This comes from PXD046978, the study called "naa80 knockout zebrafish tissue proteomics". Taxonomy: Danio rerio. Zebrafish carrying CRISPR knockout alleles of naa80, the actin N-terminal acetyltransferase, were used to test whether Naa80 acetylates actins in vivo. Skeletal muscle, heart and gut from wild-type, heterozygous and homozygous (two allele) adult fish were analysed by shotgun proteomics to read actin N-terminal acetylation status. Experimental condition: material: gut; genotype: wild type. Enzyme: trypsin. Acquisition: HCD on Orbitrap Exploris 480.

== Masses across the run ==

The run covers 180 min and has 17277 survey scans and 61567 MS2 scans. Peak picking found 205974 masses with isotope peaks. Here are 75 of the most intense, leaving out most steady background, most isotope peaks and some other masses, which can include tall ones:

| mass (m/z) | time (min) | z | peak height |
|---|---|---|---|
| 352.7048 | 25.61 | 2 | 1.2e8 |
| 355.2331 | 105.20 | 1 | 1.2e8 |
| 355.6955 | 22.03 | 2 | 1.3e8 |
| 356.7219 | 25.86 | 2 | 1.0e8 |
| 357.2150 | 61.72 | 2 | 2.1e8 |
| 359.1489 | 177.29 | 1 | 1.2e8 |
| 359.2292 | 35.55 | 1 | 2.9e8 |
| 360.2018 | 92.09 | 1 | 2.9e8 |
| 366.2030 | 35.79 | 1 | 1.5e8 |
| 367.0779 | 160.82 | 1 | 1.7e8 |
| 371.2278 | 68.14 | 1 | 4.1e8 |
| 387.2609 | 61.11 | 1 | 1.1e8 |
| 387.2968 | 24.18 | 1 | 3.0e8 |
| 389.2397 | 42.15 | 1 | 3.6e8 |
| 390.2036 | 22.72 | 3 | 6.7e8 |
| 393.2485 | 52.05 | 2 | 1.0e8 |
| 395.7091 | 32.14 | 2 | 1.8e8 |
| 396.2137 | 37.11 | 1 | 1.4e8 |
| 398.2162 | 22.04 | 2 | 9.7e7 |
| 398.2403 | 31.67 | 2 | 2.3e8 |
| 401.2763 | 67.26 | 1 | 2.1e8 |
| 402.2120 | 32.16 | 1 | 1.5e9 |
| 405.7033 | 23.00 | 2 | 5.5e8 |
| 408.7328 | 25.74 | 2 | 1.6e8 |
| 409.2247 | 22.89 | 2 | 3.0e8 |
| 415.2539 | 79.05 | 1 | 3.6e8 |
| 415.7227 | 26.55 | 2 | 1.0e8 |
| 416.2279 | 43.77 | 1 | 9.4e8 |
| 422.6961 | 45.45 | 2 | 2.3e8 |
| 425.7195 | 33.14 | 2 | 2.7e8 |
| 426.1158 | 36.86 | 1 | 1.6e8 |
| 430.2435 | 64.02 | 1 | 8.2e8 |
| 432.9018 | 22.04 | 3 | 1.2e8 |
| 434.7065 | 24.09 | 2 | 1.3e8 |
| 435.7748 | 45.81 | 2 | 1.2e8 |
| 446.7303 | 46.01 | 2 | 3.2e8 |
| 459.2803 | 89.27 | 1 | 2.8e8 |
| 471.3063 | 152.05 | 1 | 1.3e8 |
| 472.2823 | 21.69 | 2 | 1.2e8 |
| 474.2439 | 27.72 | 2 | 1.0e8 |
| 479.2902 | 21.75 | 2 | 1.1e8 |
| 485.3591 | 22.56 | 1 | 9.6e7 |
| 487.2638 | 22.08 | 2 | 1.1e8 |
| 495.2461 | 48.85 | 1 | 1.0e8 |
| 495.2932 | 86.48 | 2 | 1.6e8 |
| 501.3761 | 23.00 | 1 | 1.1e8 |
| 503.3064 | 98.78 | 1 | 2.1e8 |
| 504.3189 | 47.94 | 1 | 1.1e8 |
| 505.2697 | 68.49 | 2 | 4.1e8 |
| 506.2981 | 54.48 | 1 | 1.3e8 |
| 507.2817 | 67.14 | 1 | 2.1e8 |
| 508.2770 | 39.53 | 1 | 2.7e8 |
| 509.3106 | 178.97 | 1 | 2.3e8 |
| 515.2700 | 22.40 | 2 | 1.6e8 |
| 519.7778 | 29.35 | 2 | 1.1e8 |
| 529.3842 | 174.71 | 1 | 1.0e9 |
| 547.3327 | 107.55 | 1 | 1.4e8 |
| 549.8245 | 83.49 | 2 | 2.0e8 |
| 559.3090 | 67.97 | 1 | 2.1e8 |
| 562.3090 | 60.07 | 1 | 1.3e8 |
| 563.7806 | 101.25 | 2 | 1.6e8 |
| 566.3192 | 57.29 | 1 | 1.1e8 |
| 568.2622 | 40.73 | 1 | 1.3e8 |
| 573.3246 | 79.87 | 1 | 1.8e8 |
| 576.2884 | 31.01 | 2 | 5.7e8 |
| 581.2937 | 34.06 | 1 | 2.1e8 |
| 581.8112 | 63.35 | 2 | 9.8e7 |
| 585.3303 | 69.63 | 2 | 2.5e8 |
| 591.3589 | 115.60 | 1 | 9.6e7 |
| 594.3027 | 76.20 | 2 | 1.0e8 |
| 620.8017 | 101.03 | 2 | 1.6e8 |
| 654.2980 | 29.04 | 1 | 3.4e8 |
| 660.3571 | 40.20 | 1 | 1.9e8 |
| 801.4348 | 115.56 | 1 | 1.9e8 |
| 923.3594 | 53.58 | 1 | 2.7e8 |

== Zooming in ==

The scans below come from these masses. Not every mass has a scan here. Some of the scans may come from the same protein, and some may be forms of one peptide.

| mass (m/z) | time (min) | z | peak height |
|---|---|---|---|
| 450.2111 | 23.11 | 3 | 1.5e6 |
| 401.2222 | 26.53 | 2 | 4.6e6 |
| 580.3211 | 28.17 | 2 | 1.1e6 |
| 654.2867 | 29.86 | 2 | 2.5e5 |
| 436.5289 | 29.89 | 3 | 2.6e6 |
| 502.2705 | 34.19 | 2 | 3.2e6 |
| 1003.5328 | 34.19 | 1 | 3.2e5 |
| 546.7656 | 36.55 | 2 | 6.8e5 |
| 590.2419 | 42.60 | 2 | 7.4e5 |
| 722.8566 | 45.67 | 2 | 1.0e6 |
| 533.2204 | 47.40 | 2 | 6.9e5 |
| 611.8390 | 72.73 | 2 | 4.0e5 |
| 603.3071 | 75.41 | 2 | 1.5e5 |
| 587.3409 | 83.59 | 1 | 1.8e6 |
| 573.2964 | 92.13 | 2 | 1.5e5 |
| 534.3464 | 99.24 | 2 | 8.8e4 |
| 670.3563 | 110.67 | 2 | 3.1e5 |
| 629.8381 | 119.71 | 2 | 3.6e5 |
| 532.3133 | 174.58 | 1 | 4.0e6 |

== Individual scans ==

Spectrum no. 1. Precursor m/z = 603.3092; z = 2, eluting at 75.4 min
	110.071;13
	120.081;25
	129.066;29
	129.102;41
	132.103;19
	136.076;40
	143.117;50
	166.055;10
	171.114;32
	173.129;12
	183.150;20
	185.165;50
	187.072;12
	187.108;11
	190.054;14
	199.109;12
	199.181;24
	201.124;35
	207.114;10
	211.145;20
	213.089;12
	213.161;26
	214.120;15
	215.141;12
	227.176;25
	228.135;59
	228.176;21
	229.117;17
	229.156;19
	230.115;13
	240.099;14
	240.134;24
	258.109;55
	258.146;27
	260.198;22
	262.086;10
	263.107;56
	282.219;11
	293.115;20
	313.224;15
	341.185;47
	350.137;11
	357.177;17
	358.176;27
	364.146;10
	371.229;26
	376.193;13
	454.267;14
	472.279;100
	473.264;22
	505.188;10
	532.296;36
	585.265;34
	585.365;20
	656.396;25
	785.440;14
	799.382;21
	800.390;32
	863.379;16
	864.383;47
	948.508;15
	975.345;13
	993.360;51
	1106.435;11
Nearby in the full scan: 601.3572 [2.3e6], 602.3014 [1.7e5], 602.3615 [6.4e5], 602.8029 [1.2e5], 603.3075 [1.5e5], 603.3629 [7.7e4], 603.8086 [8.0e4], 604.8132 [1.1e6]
Matched peaks: y1 (132.103), y2 (260.198), y4 (472.279), y5 (585.365), y6 (656.396), y7 (785.440), y8 (948.508), b2 (129.066), b3 (258.109), y4-H2O (454.267), b3-H2O (240.099), a3 (230.115), int PDK (341.185), int GEY (350.137), Y immonium (136.076)
Interpretation: AGEYEALPDKL
Match confidence: 99%
Lower-ranked matches: -

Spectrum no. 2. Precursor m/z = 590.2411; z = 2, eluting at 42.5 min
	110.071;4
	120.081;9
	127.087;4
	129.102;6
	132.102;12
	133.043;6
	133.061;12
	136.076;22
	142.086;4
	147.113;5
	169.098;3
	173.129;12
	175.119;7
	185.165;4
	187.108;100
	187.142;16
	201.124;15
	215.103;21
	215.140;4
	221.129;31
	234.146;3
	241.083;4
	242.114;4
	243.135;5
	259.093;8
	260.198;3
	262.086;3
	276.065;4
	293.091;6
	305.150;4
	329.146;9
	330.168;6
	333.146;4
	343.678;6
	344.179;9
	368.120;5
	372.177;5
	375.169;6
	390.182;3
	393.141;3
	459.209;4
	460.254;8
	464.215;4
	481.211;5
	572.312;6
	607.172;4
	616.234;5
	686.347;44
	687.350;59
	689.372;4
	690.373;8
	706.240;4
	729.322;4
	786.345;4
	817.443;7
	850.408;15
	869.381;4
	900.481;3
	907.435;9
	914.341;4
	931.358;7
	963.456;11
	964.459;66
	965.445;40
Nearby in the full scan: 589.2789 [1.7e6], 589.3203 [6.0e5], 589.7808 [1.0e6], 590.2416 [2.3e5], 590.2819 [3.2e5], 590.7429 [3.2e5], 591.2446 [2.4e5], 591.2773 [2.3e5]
Matched peaks: y1 (133.061), y2 (293.091), y8 (931.358), b5 (616.234), b6 (729.322), b7 (786.345), y2-NH3 (276.065), y8-NH3 (914.341), b8-H2O (869.381), a2 (221.129), H immonium (110.071), F immonium (120.081), C(cam) immonium (133.043)
Interpretation: TFDDHLGTC(+57.02)N
Match confidence: 90%
Lower-ranked matches: -

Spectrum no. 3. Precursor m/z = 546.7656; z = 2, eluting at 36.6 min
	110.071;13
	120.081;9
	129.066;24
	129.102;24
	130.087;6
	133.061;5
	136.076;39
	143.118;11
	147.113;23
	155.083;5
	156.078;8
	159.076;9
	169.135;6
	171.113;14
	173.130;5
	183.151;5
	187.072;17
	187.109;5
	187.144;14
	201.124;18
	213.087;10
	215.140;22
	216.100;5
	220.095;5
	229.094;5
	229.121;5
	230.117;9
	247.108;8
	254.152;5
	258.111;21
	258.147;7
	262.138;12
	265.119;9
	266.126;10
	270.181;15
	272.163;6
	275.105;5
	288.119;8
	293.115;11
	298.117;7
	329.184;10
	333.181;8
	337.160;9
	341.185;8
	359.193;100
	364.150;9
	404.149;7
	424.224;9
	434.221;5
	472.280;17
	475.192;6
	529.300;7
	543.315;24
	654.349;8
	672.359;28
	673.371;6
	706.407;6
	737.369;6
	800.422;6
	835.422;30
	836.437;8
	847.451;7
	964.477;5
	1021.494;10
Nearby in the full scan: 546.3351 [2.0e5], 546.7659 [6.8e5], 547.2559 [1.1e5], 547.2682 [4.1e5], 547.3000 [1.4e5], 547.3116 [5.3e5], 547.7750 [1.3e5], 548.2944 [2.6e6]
Compared with scan 1, this peptide measures about 113.09 Da lighter. Recurring here: that scan's b2 and b3. Shifted by that mass: that scan's y2 to 147.113 (y1 here), y4 to 359.193 (y3 here), y5 to 472.280 (y4 here), y6 to 543.315 (y5 here), y7 to 672.359 (y6 here).
Matched peaks: y1 (147.113), y2 (262.138), y3 (359.193), y4 (472.280), y5 (543.315), y5^2+ (272.163), y6 (672.359), y7 (835.422), y8 (964.477), y9 (1021.494), b2 (129.066), b3 (258.111), y1-H2O (129.102), y1-NH3 (130.087), y3-H2O (341.185), y6-H2O (654.349), a3 (230.117), int GE-CO (159.076), int GE (187.072), int PD (213.087), int EY-CO (265.119), int EY-H2O (275.105), int EY (293.115), int YEA (364.150), Y immonium (136.076)
Interpretation: AGEYEALPDK
Match confidence: 99%
Lower-ranked matches: -

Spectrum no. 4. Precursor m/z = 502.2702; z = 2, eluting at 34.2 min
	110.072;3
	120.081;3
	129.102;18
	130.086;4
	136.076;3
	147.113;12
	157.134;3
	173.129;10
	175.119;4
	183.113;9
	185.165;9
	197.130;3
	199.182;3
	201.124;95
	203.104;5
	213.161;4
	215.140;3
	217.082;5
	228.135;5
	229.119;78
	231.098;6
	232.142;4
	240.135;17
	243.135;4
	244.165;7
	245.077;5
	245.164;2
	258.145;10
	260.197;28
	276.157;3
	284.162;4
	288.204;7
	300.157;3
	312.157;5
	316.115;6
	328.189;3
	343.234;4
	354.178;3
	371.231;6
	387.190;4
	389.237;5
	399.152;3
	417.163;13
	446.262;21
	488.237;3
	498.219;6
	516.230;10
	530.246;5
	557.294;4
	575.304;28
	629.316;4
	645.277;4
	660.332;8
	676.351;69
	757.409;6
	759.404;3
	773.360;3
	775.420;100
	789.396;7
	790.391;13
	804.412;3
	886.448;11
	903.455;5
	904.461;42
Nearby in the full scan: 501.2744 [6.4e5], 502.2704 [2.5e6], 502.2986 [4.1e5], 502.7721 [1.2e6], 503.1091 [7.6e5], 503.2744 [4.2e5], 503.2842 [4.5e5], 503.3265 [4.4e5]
Matched peaks: y1 (147.113), y2 (260.197), y3 (389.237), y4 (446.262), y5 (575.304), y6 (676.351), y7 (775.420), y8 (904.461), b2 (229.119), b3 (328.189), y1-H2O (129.102), y1-NH3 (130.086), y3-H2O (371.231), y5-H2O (557.294), y7-H2O (757.409), y8-H2O (886.448), a2 (201.124), int TE-CO (203.104), int EI-CO (215.140), int TE (231.098), int EI (243.135), int GEI (300.157), int EGE (316.115), int VTEG (387.190), int TEGE (417.163)
Interpretation: VEVTEGEIK
Match confidence: 99%
Lower-ranked matches: -

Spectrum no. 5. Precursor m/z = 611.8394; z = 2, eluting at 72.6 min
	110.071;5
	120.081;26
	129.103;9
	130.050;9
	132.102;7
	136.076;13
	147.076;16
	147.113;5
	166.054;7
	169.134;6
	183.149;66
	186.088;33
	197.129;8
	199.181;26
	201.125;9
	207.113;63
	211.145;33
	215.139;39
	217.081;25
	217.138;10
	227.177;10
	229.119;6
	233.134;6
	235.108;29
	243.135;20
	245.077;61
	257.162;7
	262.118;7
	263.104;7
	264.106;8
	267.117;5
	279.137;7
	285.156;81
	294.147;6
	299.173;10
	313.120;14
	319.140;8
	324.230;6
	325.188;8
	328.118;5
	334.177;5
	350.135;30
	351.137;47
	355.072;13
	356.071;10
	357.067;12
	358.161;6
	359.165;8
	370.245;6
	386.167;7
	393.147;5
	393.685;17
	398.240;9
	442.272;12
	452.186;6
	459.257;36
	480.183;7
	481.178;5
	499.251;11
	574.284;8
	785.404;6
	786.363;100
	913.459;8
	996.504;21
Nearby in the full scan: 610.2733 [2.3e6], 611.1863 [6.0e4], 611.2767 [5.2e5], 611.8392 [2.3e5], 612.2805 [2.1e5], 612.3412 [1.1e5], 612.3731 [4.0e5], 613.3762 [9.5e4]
Matched peaks: y1 (147.113), y4 (459.257), y5 (574.284), y7 (786.363), y7^2+ (393.685), y9 (996.504), b2 (227.177), b3 (324.230), y1-H2O (129.103), y2-H2O (257.162), y5-NH3^2+ (279.137), a2 (199.181)
Interpretation: LLPIPDDPSQK
Match confidence: 99%
Lower-ranked matches: -

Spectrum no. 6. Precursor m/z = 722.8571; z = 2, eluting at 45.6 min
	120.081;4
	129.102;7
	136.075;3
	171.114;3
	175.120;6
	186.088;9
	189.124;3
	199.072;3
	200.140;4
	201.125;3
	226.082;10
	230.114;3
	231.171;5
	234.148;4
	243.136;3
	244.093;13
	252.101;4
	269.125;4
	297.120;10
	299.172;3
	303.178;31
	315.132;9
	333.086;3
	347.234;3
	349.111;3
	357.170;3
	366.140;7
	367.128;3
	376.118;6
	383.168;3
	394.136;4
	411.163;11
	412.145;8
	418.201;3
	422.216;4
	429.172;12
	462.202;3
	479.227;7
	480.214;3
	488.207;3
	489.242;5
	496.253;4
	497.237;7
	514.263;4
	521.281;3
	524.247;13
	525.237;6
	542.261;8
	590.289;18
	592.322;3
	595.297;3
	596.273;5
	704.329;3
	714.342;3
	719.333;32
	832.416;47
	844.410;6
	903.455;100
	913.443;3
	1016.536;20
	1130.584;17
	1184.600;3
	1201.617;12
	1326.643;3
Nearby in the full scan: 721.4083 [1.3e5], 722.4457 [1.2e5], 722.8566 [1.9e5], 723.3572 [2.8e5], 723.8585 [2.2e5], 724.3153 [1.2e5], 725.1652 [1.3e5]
Matched peaks: y1 (175.120), y2 (303.178), y3 (418.201), y4 (489.242), y5 (590.289), y6 (719.333), y7 (832.416), y8 (903.455), y9 (1016.536), y10 (1130.584), y11 (1201.617), b2 (244.093), b3 (315.132), b4 (429.172), b5 (542.261), y11-NH3 (1184.600), b2-H2O (226.082), b3-H2O (297.120), b4-H2O (411.163), b4-NH3 (412.145), b5-H2O (524.247), b5-NH3 (525.237), b6-NH3 (596.273), a5 (514.263), prec-NH3^2+ (714.342), int NA (186.088), int LE (243.136), int ANI (299.172)
Interpretation: ENANIALETADQR
Match confidence: 99%
Lower-ranked matches: -

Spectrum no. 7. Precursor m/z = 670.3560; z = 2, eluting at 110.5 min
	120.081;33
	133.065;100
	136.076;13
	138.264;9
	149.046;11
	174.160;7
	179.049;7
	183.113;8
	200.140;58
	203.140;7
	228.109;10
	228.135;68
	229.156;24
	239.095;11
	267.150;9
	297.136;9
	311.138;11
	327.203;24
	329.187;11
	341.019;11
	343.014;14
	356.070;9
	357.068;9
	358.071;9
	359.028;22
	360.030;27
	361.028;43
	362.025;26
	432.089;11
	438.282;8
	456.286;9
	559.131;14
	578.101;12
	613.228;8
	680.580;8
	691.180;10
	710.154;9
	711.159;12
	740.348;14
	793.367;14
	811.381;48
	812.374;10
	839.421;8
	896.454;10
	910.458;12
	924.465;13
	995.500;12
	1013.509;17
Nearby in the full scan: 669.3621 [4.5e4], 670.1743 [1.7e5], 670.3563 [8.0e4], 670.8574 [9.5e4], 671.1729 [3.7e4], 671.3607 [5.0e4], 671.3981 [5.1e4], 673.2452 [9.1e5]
Matched peaks: none
Interpretation: no confident match

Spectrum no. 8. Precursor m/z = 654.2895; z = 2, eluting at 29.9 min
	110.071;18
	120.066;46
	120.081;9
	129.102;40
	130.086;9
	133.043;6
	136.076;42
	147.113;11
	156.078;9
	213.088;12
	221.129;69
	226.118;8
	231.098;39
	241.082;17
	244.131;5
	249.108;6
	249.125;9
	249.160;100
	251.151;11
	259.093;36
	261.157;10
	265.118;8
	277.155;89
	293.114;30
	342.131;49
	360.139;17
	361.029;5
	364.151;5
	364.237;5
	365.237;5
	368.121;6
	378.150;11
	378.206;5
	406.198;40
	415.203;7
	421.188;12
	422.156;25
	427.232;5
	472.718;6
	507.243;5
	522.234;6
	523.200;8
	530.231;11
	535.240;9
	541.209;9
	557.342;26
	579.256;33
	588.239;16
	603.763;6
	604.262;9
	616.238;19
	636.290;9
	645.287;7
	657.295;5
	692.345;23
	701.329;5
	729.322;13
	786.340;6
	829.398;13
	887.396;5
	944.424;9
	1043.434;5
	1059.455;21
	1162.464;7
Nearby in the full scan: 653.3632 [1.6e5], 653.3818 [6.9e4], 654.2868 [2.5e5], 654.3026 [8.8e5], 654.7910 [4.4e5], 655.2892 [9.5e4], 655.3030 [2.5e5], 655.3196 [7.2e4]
Relative to scan 2, this peptide measures about 128.10 Da heavier. Shared peaks include scan 2's b5, b6 and b7. Shifted by that mass: that scan's y1 to 261.157 (y2 here), y2 to 421.188 (y3 here), y8 to 1059.455 (y9 here).
Matched peaks: y1 (147.113), y2 (261.157), y3 (421.188), y4 (522.234), y5 (579.256), y6 (692.345), y7 (829.398), y7^2+ (415.203), y8 (944.424), y8^2+ (472.718), y9 (1059.455), y9^2+ (530.231), y10^2+ (603.763), b2 (249.125), b3 (364.151), b5 (616.238), b6 (729.322), b7 (786.340), b8 (887.396), y1-H2O (129.102), y1-NH3 (130.086), y2-NH3 (244.131), y7-H2O^2+ (406.198), a2 (221.129), a5 (588.239), a6 (701.329), prec-H2O^2+ (645.287), int DDH (368.121), H immonium (110.071), F immonium (120.081), C(cam) immonium (133.043), y10^2+ isotope (604.262)
Interpretation: TFDDHLGTC(+57.02)NK
Match confidence: 99%
Lower-ranked matches: -

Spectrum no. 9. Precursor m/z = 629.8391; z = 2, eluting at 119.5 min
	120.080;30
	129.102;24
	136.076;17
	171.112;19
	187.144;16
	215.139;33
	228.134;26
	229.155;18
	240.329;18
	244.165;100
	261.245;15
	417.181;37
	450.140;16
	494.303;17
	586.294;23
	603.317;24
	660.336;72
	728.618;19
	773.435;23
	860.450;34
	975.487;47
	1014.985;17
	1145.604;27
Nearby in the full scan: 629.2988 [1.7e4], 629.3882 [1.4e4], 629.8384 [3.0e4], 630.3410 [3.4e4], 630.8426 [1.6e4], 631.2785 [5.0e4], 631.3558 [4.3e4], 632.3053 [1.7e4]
Matched peaks: y2 (244.165), y5 (603.317), y6 (660.336), y8 (860.450), y9 (975.487), y11 (1145.604), b2 (171.112), y1-H2O (129.102), y5-NH3 (586.294), int GPFD (417.181), F immonium (120.080)
Interpretation: LGLDSLGPFDPK
Match confidence: 99%
Lower-ranked matches: -

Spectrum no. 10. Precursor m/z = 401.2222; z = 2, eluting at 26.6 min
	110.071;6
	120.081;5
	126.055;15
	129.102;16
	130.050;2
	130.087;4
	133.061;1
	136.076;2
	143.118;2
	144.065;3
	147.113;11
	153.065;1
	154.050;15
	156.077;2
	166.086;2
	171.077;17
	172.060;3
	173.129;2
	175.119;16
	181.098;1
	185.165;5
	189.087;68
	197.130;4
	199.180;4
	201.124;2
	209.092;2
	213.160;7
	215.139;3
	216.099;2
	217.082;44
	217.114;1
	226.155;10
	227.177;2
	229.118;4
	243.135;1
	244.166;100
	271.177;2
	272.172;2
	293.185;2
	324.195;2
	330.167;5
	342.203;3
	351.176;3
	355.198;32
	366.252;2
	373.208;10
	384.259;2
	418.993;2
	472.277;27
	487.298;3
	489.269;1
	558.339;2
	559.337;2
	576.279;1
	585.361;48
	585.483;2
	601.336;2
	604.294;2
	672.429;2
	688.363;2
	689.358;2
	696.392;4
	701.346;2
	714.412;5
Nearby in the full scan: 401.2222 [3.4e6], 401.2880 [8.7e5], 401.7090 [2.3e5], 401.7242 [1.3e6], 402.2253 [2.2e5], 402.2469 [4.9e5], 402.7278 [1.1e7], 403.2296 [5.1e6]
Matched peaks: y1 (147.113), y2 (244.166), y3 (373.208), y4 (472.277), y5 (585.361), y5^2+ (293.185), b2 (217.082), b3 (330.167), y1-H2O (129.102), y1-NH3 (130.087), y2-H2O (226.155), y3-H2O (355.198), y6-H2O (696.392), a2 (189.087), int IV-CO (185.165), int VE-CO (201.124), int IV (213.160), int EI-CO (215.139), int VE (229.118), int EI (243.135), int EIV (342.203)
Interpretation: SEIVEPK
Match confidence: 99%
Lower-ranked matches: -

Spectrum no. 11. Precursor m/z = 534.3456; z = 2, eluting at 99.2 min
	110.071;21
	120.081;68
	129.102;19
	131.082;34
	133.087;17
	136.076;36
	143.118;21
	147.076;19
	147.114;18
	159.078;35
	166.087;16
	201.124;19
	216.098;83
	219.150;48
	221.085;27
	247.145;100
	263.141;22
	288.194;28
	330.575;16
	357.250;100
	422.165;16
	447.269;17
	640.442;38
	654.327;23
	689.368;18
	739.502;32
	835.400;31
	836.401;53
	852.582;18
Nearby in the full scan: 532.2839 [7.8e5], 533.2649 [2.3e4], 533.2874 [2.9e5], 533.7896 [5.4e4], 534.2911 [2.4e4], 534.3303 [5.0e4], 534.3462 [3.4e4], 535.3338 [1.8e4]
Matched peaks: y1 (147.114), y3 (357.250), y6 (640.442), y7 (739.502), y8 (852.582), b2 (216.098), y1-H2O (129.102)
Interpretation: SQIVGLIPLK
Match confidence: 99%
Lower-ranked matches: -

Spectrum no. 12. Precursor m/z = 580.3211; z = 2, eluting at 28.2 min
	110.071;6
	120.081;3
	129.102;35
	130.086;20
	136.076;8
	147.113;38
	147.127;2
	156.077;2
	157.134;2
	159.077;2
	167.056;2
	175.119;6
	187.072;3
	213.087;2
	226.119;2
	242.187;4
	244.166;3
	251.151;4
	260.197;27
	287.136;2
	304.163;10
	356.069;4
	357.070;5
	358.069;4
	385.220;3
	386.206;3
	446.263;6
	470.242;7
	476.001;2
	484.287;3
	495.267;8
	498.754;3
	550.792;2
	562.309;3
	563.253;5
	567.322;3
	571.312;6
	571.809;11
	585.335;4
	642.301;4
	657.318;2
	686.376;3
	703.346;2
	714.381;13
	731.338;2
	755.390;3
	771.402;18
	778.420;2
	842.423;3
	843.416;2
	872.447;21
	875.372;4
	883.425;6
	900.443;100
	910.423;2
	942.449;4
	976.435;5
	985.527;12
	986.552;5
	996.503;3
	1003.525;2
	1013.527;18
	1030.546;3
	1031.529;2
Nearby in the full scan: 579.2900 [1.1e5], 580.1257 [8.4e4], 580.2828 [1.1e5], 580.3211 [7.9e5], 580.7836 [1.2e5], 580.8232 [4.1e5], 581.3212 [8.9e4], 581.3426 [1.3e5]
Compared with scan 4, this peptide measures about 156.10 Da heavier. Shared peaks include scan 4's y1, y2 and y4. Shifted by that mass: scan 4's b2 to 385.220 (b3 here), b3 to 484.287 (b4 here).
Matched peaks: y1 (147.113), y2 (260.197), y4 (446.263), y9 (1003.525), b3 (385.220), b4 (484.287), b5 (585.335), b6 (714.381), b7 (771.402), b7^2+ (386.206), b8 (900.443), b9 (1013.527), y1-H2O (129.102), y1-NH3 (130.086), y2-H2O (242.187), y9-H2O (985.527), b5-H2O (567.322), b8-NH3 (883.425), b9-NH3 (996.503), b9-NH3^2+ (498.754), a8 (872.447), prec-H2O^2+ (571.312), prec-NH3^2+ (571.809), int EG-CO (159.077), int EG (187.072)
Interpretation: RVEVTEGEIK
Match confidence: 99%
Lower-ranked matches: -

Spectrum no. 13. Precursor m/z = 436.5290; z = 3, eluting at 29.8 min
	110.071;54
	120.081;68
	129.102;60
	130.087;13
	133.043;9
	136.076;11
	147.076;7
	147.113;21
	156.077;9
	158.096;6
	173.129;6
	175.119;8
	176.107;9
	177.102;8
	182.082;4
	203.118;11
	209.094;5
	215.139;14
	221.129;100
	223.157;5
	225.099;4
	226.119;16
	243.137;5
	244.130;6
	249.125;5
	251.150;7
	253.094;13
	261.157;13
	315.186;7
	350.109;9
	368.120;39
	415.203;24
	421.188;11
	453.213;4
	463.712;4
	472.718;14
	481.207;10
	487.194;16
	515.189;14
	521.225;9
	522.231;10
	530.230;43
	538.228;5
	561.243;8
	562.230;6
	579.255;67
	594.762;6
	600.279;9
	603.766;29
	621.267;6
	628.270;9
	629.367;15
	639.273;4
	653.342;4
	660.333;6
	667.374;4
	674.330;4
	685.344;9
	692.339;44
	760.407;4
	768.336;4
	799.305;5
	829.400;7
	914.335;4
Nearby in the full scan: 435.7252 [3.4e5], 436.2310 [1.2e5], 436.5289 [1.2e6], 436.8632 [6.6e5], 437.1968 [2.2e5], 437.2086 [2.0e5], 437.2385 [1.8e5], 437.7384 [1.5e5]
Same neutral mass as scan 8, at another charge and at about the same time. The peaks in common include that scan's y4, y5, y6, y7, y7^2+, y8^2+, y9^2+ and y10^2+.
Matched peaks: y1 (147.113), y2 (261.157), y3 (421.188), y4 (522.231), y5 (579.255), y6 (692.339), y7 (829.400), y7^2+ (415.203), y8^2+ (472.718), y9^2+ (530.230), y10^2+ (603.766), b2 (249.125), y1-H2O (129.102), y1-NH3 (130.087), y2-NH3 (244.130), y5-H2O (561.243), y5-NH3 (562.230), y6-H2O (674.330), y8-H2O^2+ (463.712), y9-H2O^2+ (521.225), y10-H2O^2+ (594.762), b7-H2O (768.336), a2 (221.129), int HL-CO (223.157), int DH-CO (225.099), int HL (251.150), int DH (253.094), int DDH (368.120), int DDHL (481.207), int FDDH (515.189), H immonium (110.071), F immonium (120.081), C(cam) immonium (133.043)
Interpretation: TFDDHLGTC(+57.02)NK
Match confidence: 99%
Lower-ranked matches: -

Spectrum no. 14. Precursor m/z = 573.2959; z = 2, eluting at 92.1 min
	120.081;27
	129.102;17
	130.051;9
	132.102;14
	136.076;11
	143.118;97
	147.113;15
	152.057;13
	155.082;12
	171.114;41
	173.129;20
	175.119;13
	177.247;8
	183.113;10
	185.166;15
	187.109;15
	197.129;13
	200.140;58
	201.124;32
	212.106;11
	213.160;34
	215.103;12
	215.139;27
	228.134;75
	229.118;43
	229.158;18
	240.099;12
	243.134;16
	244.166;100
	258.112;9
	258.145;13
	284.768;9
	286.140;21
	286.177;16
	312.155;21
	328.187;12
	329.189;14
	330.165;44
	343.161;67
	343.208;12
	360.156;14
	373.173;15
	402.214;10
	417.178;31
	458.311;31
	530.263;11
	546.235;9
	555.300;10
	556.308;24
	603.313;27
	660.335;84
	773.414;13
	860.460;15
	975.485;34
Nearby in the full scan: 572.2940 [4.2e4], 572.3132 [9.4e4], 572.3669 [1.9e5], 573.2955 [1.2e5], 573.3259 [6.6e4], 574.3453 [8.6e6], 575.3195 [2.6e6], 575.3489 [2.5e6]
Relative to scan 9, the neutral mass is about 113.09 Da lighter. The peaks in common include that scan's y2, y5, y6, y8 and y9.
Matched peaks: y1 (147.113), y2 (244.166), y5 (603.313), y6 (660.335), y7 (773.414), y8 (860.460), y9 (975.485), b2 (171.114), b3 (286.140), b4 (373.173), y1-H2O (129.102), a2 (143.118), a3 (258.145), int PFD (360.156), int GPFD (417.178), F immonium (120.081)
Interpretation: GLDSLGPFDPK
Match confidence: 99%
Lower-ranked matches: -

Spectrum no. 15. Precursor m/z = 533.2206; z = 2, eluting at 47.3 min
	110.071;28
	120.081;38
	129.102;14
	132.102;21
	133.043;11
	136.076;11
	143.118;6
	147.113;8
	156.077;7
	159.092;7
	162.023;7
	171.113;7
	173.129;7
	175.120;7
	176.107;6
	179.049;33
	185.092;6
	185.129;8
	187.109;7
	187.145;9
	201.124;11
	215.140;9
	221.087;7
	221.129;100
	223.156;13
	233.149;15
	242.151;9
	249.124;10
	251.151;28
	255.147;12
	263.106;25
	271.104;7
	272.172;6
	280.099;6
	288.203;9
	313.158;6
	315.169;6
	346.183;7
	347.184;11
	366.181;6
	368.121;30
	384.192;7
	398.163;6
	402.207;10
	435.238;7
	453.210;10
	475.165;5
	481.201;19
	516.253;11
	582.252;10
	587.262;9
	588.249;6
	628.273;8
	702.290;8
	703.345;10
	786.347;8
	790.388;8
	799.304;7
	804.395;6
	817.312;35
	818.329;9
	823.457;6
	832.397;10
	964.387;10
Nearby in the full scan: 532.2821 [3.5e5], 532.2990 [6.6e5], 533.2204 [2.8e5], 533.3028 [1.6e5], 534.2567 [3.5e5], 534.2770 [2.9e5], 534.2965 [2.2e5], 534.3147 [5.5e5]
Compared with scan 2, this peptide measures about 114.04 Da lighter. Shared peaks include that scan's b7. Shifted by that mass: scan 2's y2 to 179.049 (y1 here), y8 to 817.312 (y7 here).
Matched peaks: y1 (179.049), y2 (280.099), y5 (587.262), y6 (702.290), y7 (817.312), y8 (964.387), b2 (249.124), b7 (786.347), y7-H2O (799.304), a2 (221.129), int DHL (366.181), int DDH (368.121), H immonium (110.071), F immonium (120.081), C(cam) immonium (133.043)
Interpretation: TFDDHLGTC(+57.02)
Match confidence: 99%
Lower-ranked matches: -

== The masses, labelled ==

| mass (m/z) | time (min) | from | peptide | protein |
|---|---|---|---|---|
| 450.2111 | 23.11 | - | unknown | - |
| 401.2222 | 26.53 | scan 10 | SEIVEPK | acot19 |
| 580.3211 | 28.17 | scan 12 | RVEVTEGEIK | acot19 |
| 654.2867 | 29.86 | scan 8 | TFDDHLGTC(+57.02)NK | si:ch211-240l19.8 |
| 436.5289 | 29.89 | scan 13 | TFDDHLGTC(+57.02)NK | si:ch211-240l19.8 |
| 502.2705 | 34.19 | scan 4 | VEVTEGEIK | acot19 |
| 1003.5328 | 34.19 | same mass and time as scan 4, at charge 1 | VEVTEGEIK | acot19 |
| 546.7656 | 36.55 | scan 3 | AGEYEALPDK | ftcd |
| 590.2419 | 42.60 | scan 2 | TFDDHLGTC(+57.02)N | si:ch211-240l19.8 |
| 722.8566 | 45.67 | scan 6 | ENANIALETADQR | ftcd |
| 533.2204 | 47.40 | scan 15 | TFDDHLGTC(+57.02) | si:ch211-240l19.8 |
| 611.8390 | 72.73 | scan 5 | LLPIPDDPSQK | acot19 |
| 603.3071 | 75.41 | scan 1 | AGEYEALPDKL | ftcd |
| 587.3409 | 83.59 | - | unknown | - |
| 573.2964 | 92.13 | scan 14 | GLDSLGPFDPK | ftcd |
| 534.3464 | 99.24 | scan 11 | SQIVGLIPLK | ftcd |
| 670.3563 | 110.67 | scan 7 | unknown | - |
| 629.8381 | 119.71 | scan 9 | LGLDSLGPFDPK | ftcd |
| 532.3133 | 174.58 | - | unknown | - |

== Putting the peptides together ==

- Scans 1, 3, 6, 9, 11 and 14: 6 peptides of Formimidoyltransferase-cyclodeaminase (ftcd, A0A8M1PIL2). These scans cover residues 143-153, 267-276, 307-318 and 527-539 of its 540 residues.
- Scans 2, 8, 13 and 15: 3 peptides of Novel protein (si:ch211-240l19.8, Q5RI57). These scans cover residues 99-109 of its 134 residues.
- Scans 4, 5, 10 and 12: 4 peptides of Acyl-CoA thioesterase 19 (acot19, Q5U3W6). These scans cover residues 144-153, 253-259 and 304-314 of its 431 residues.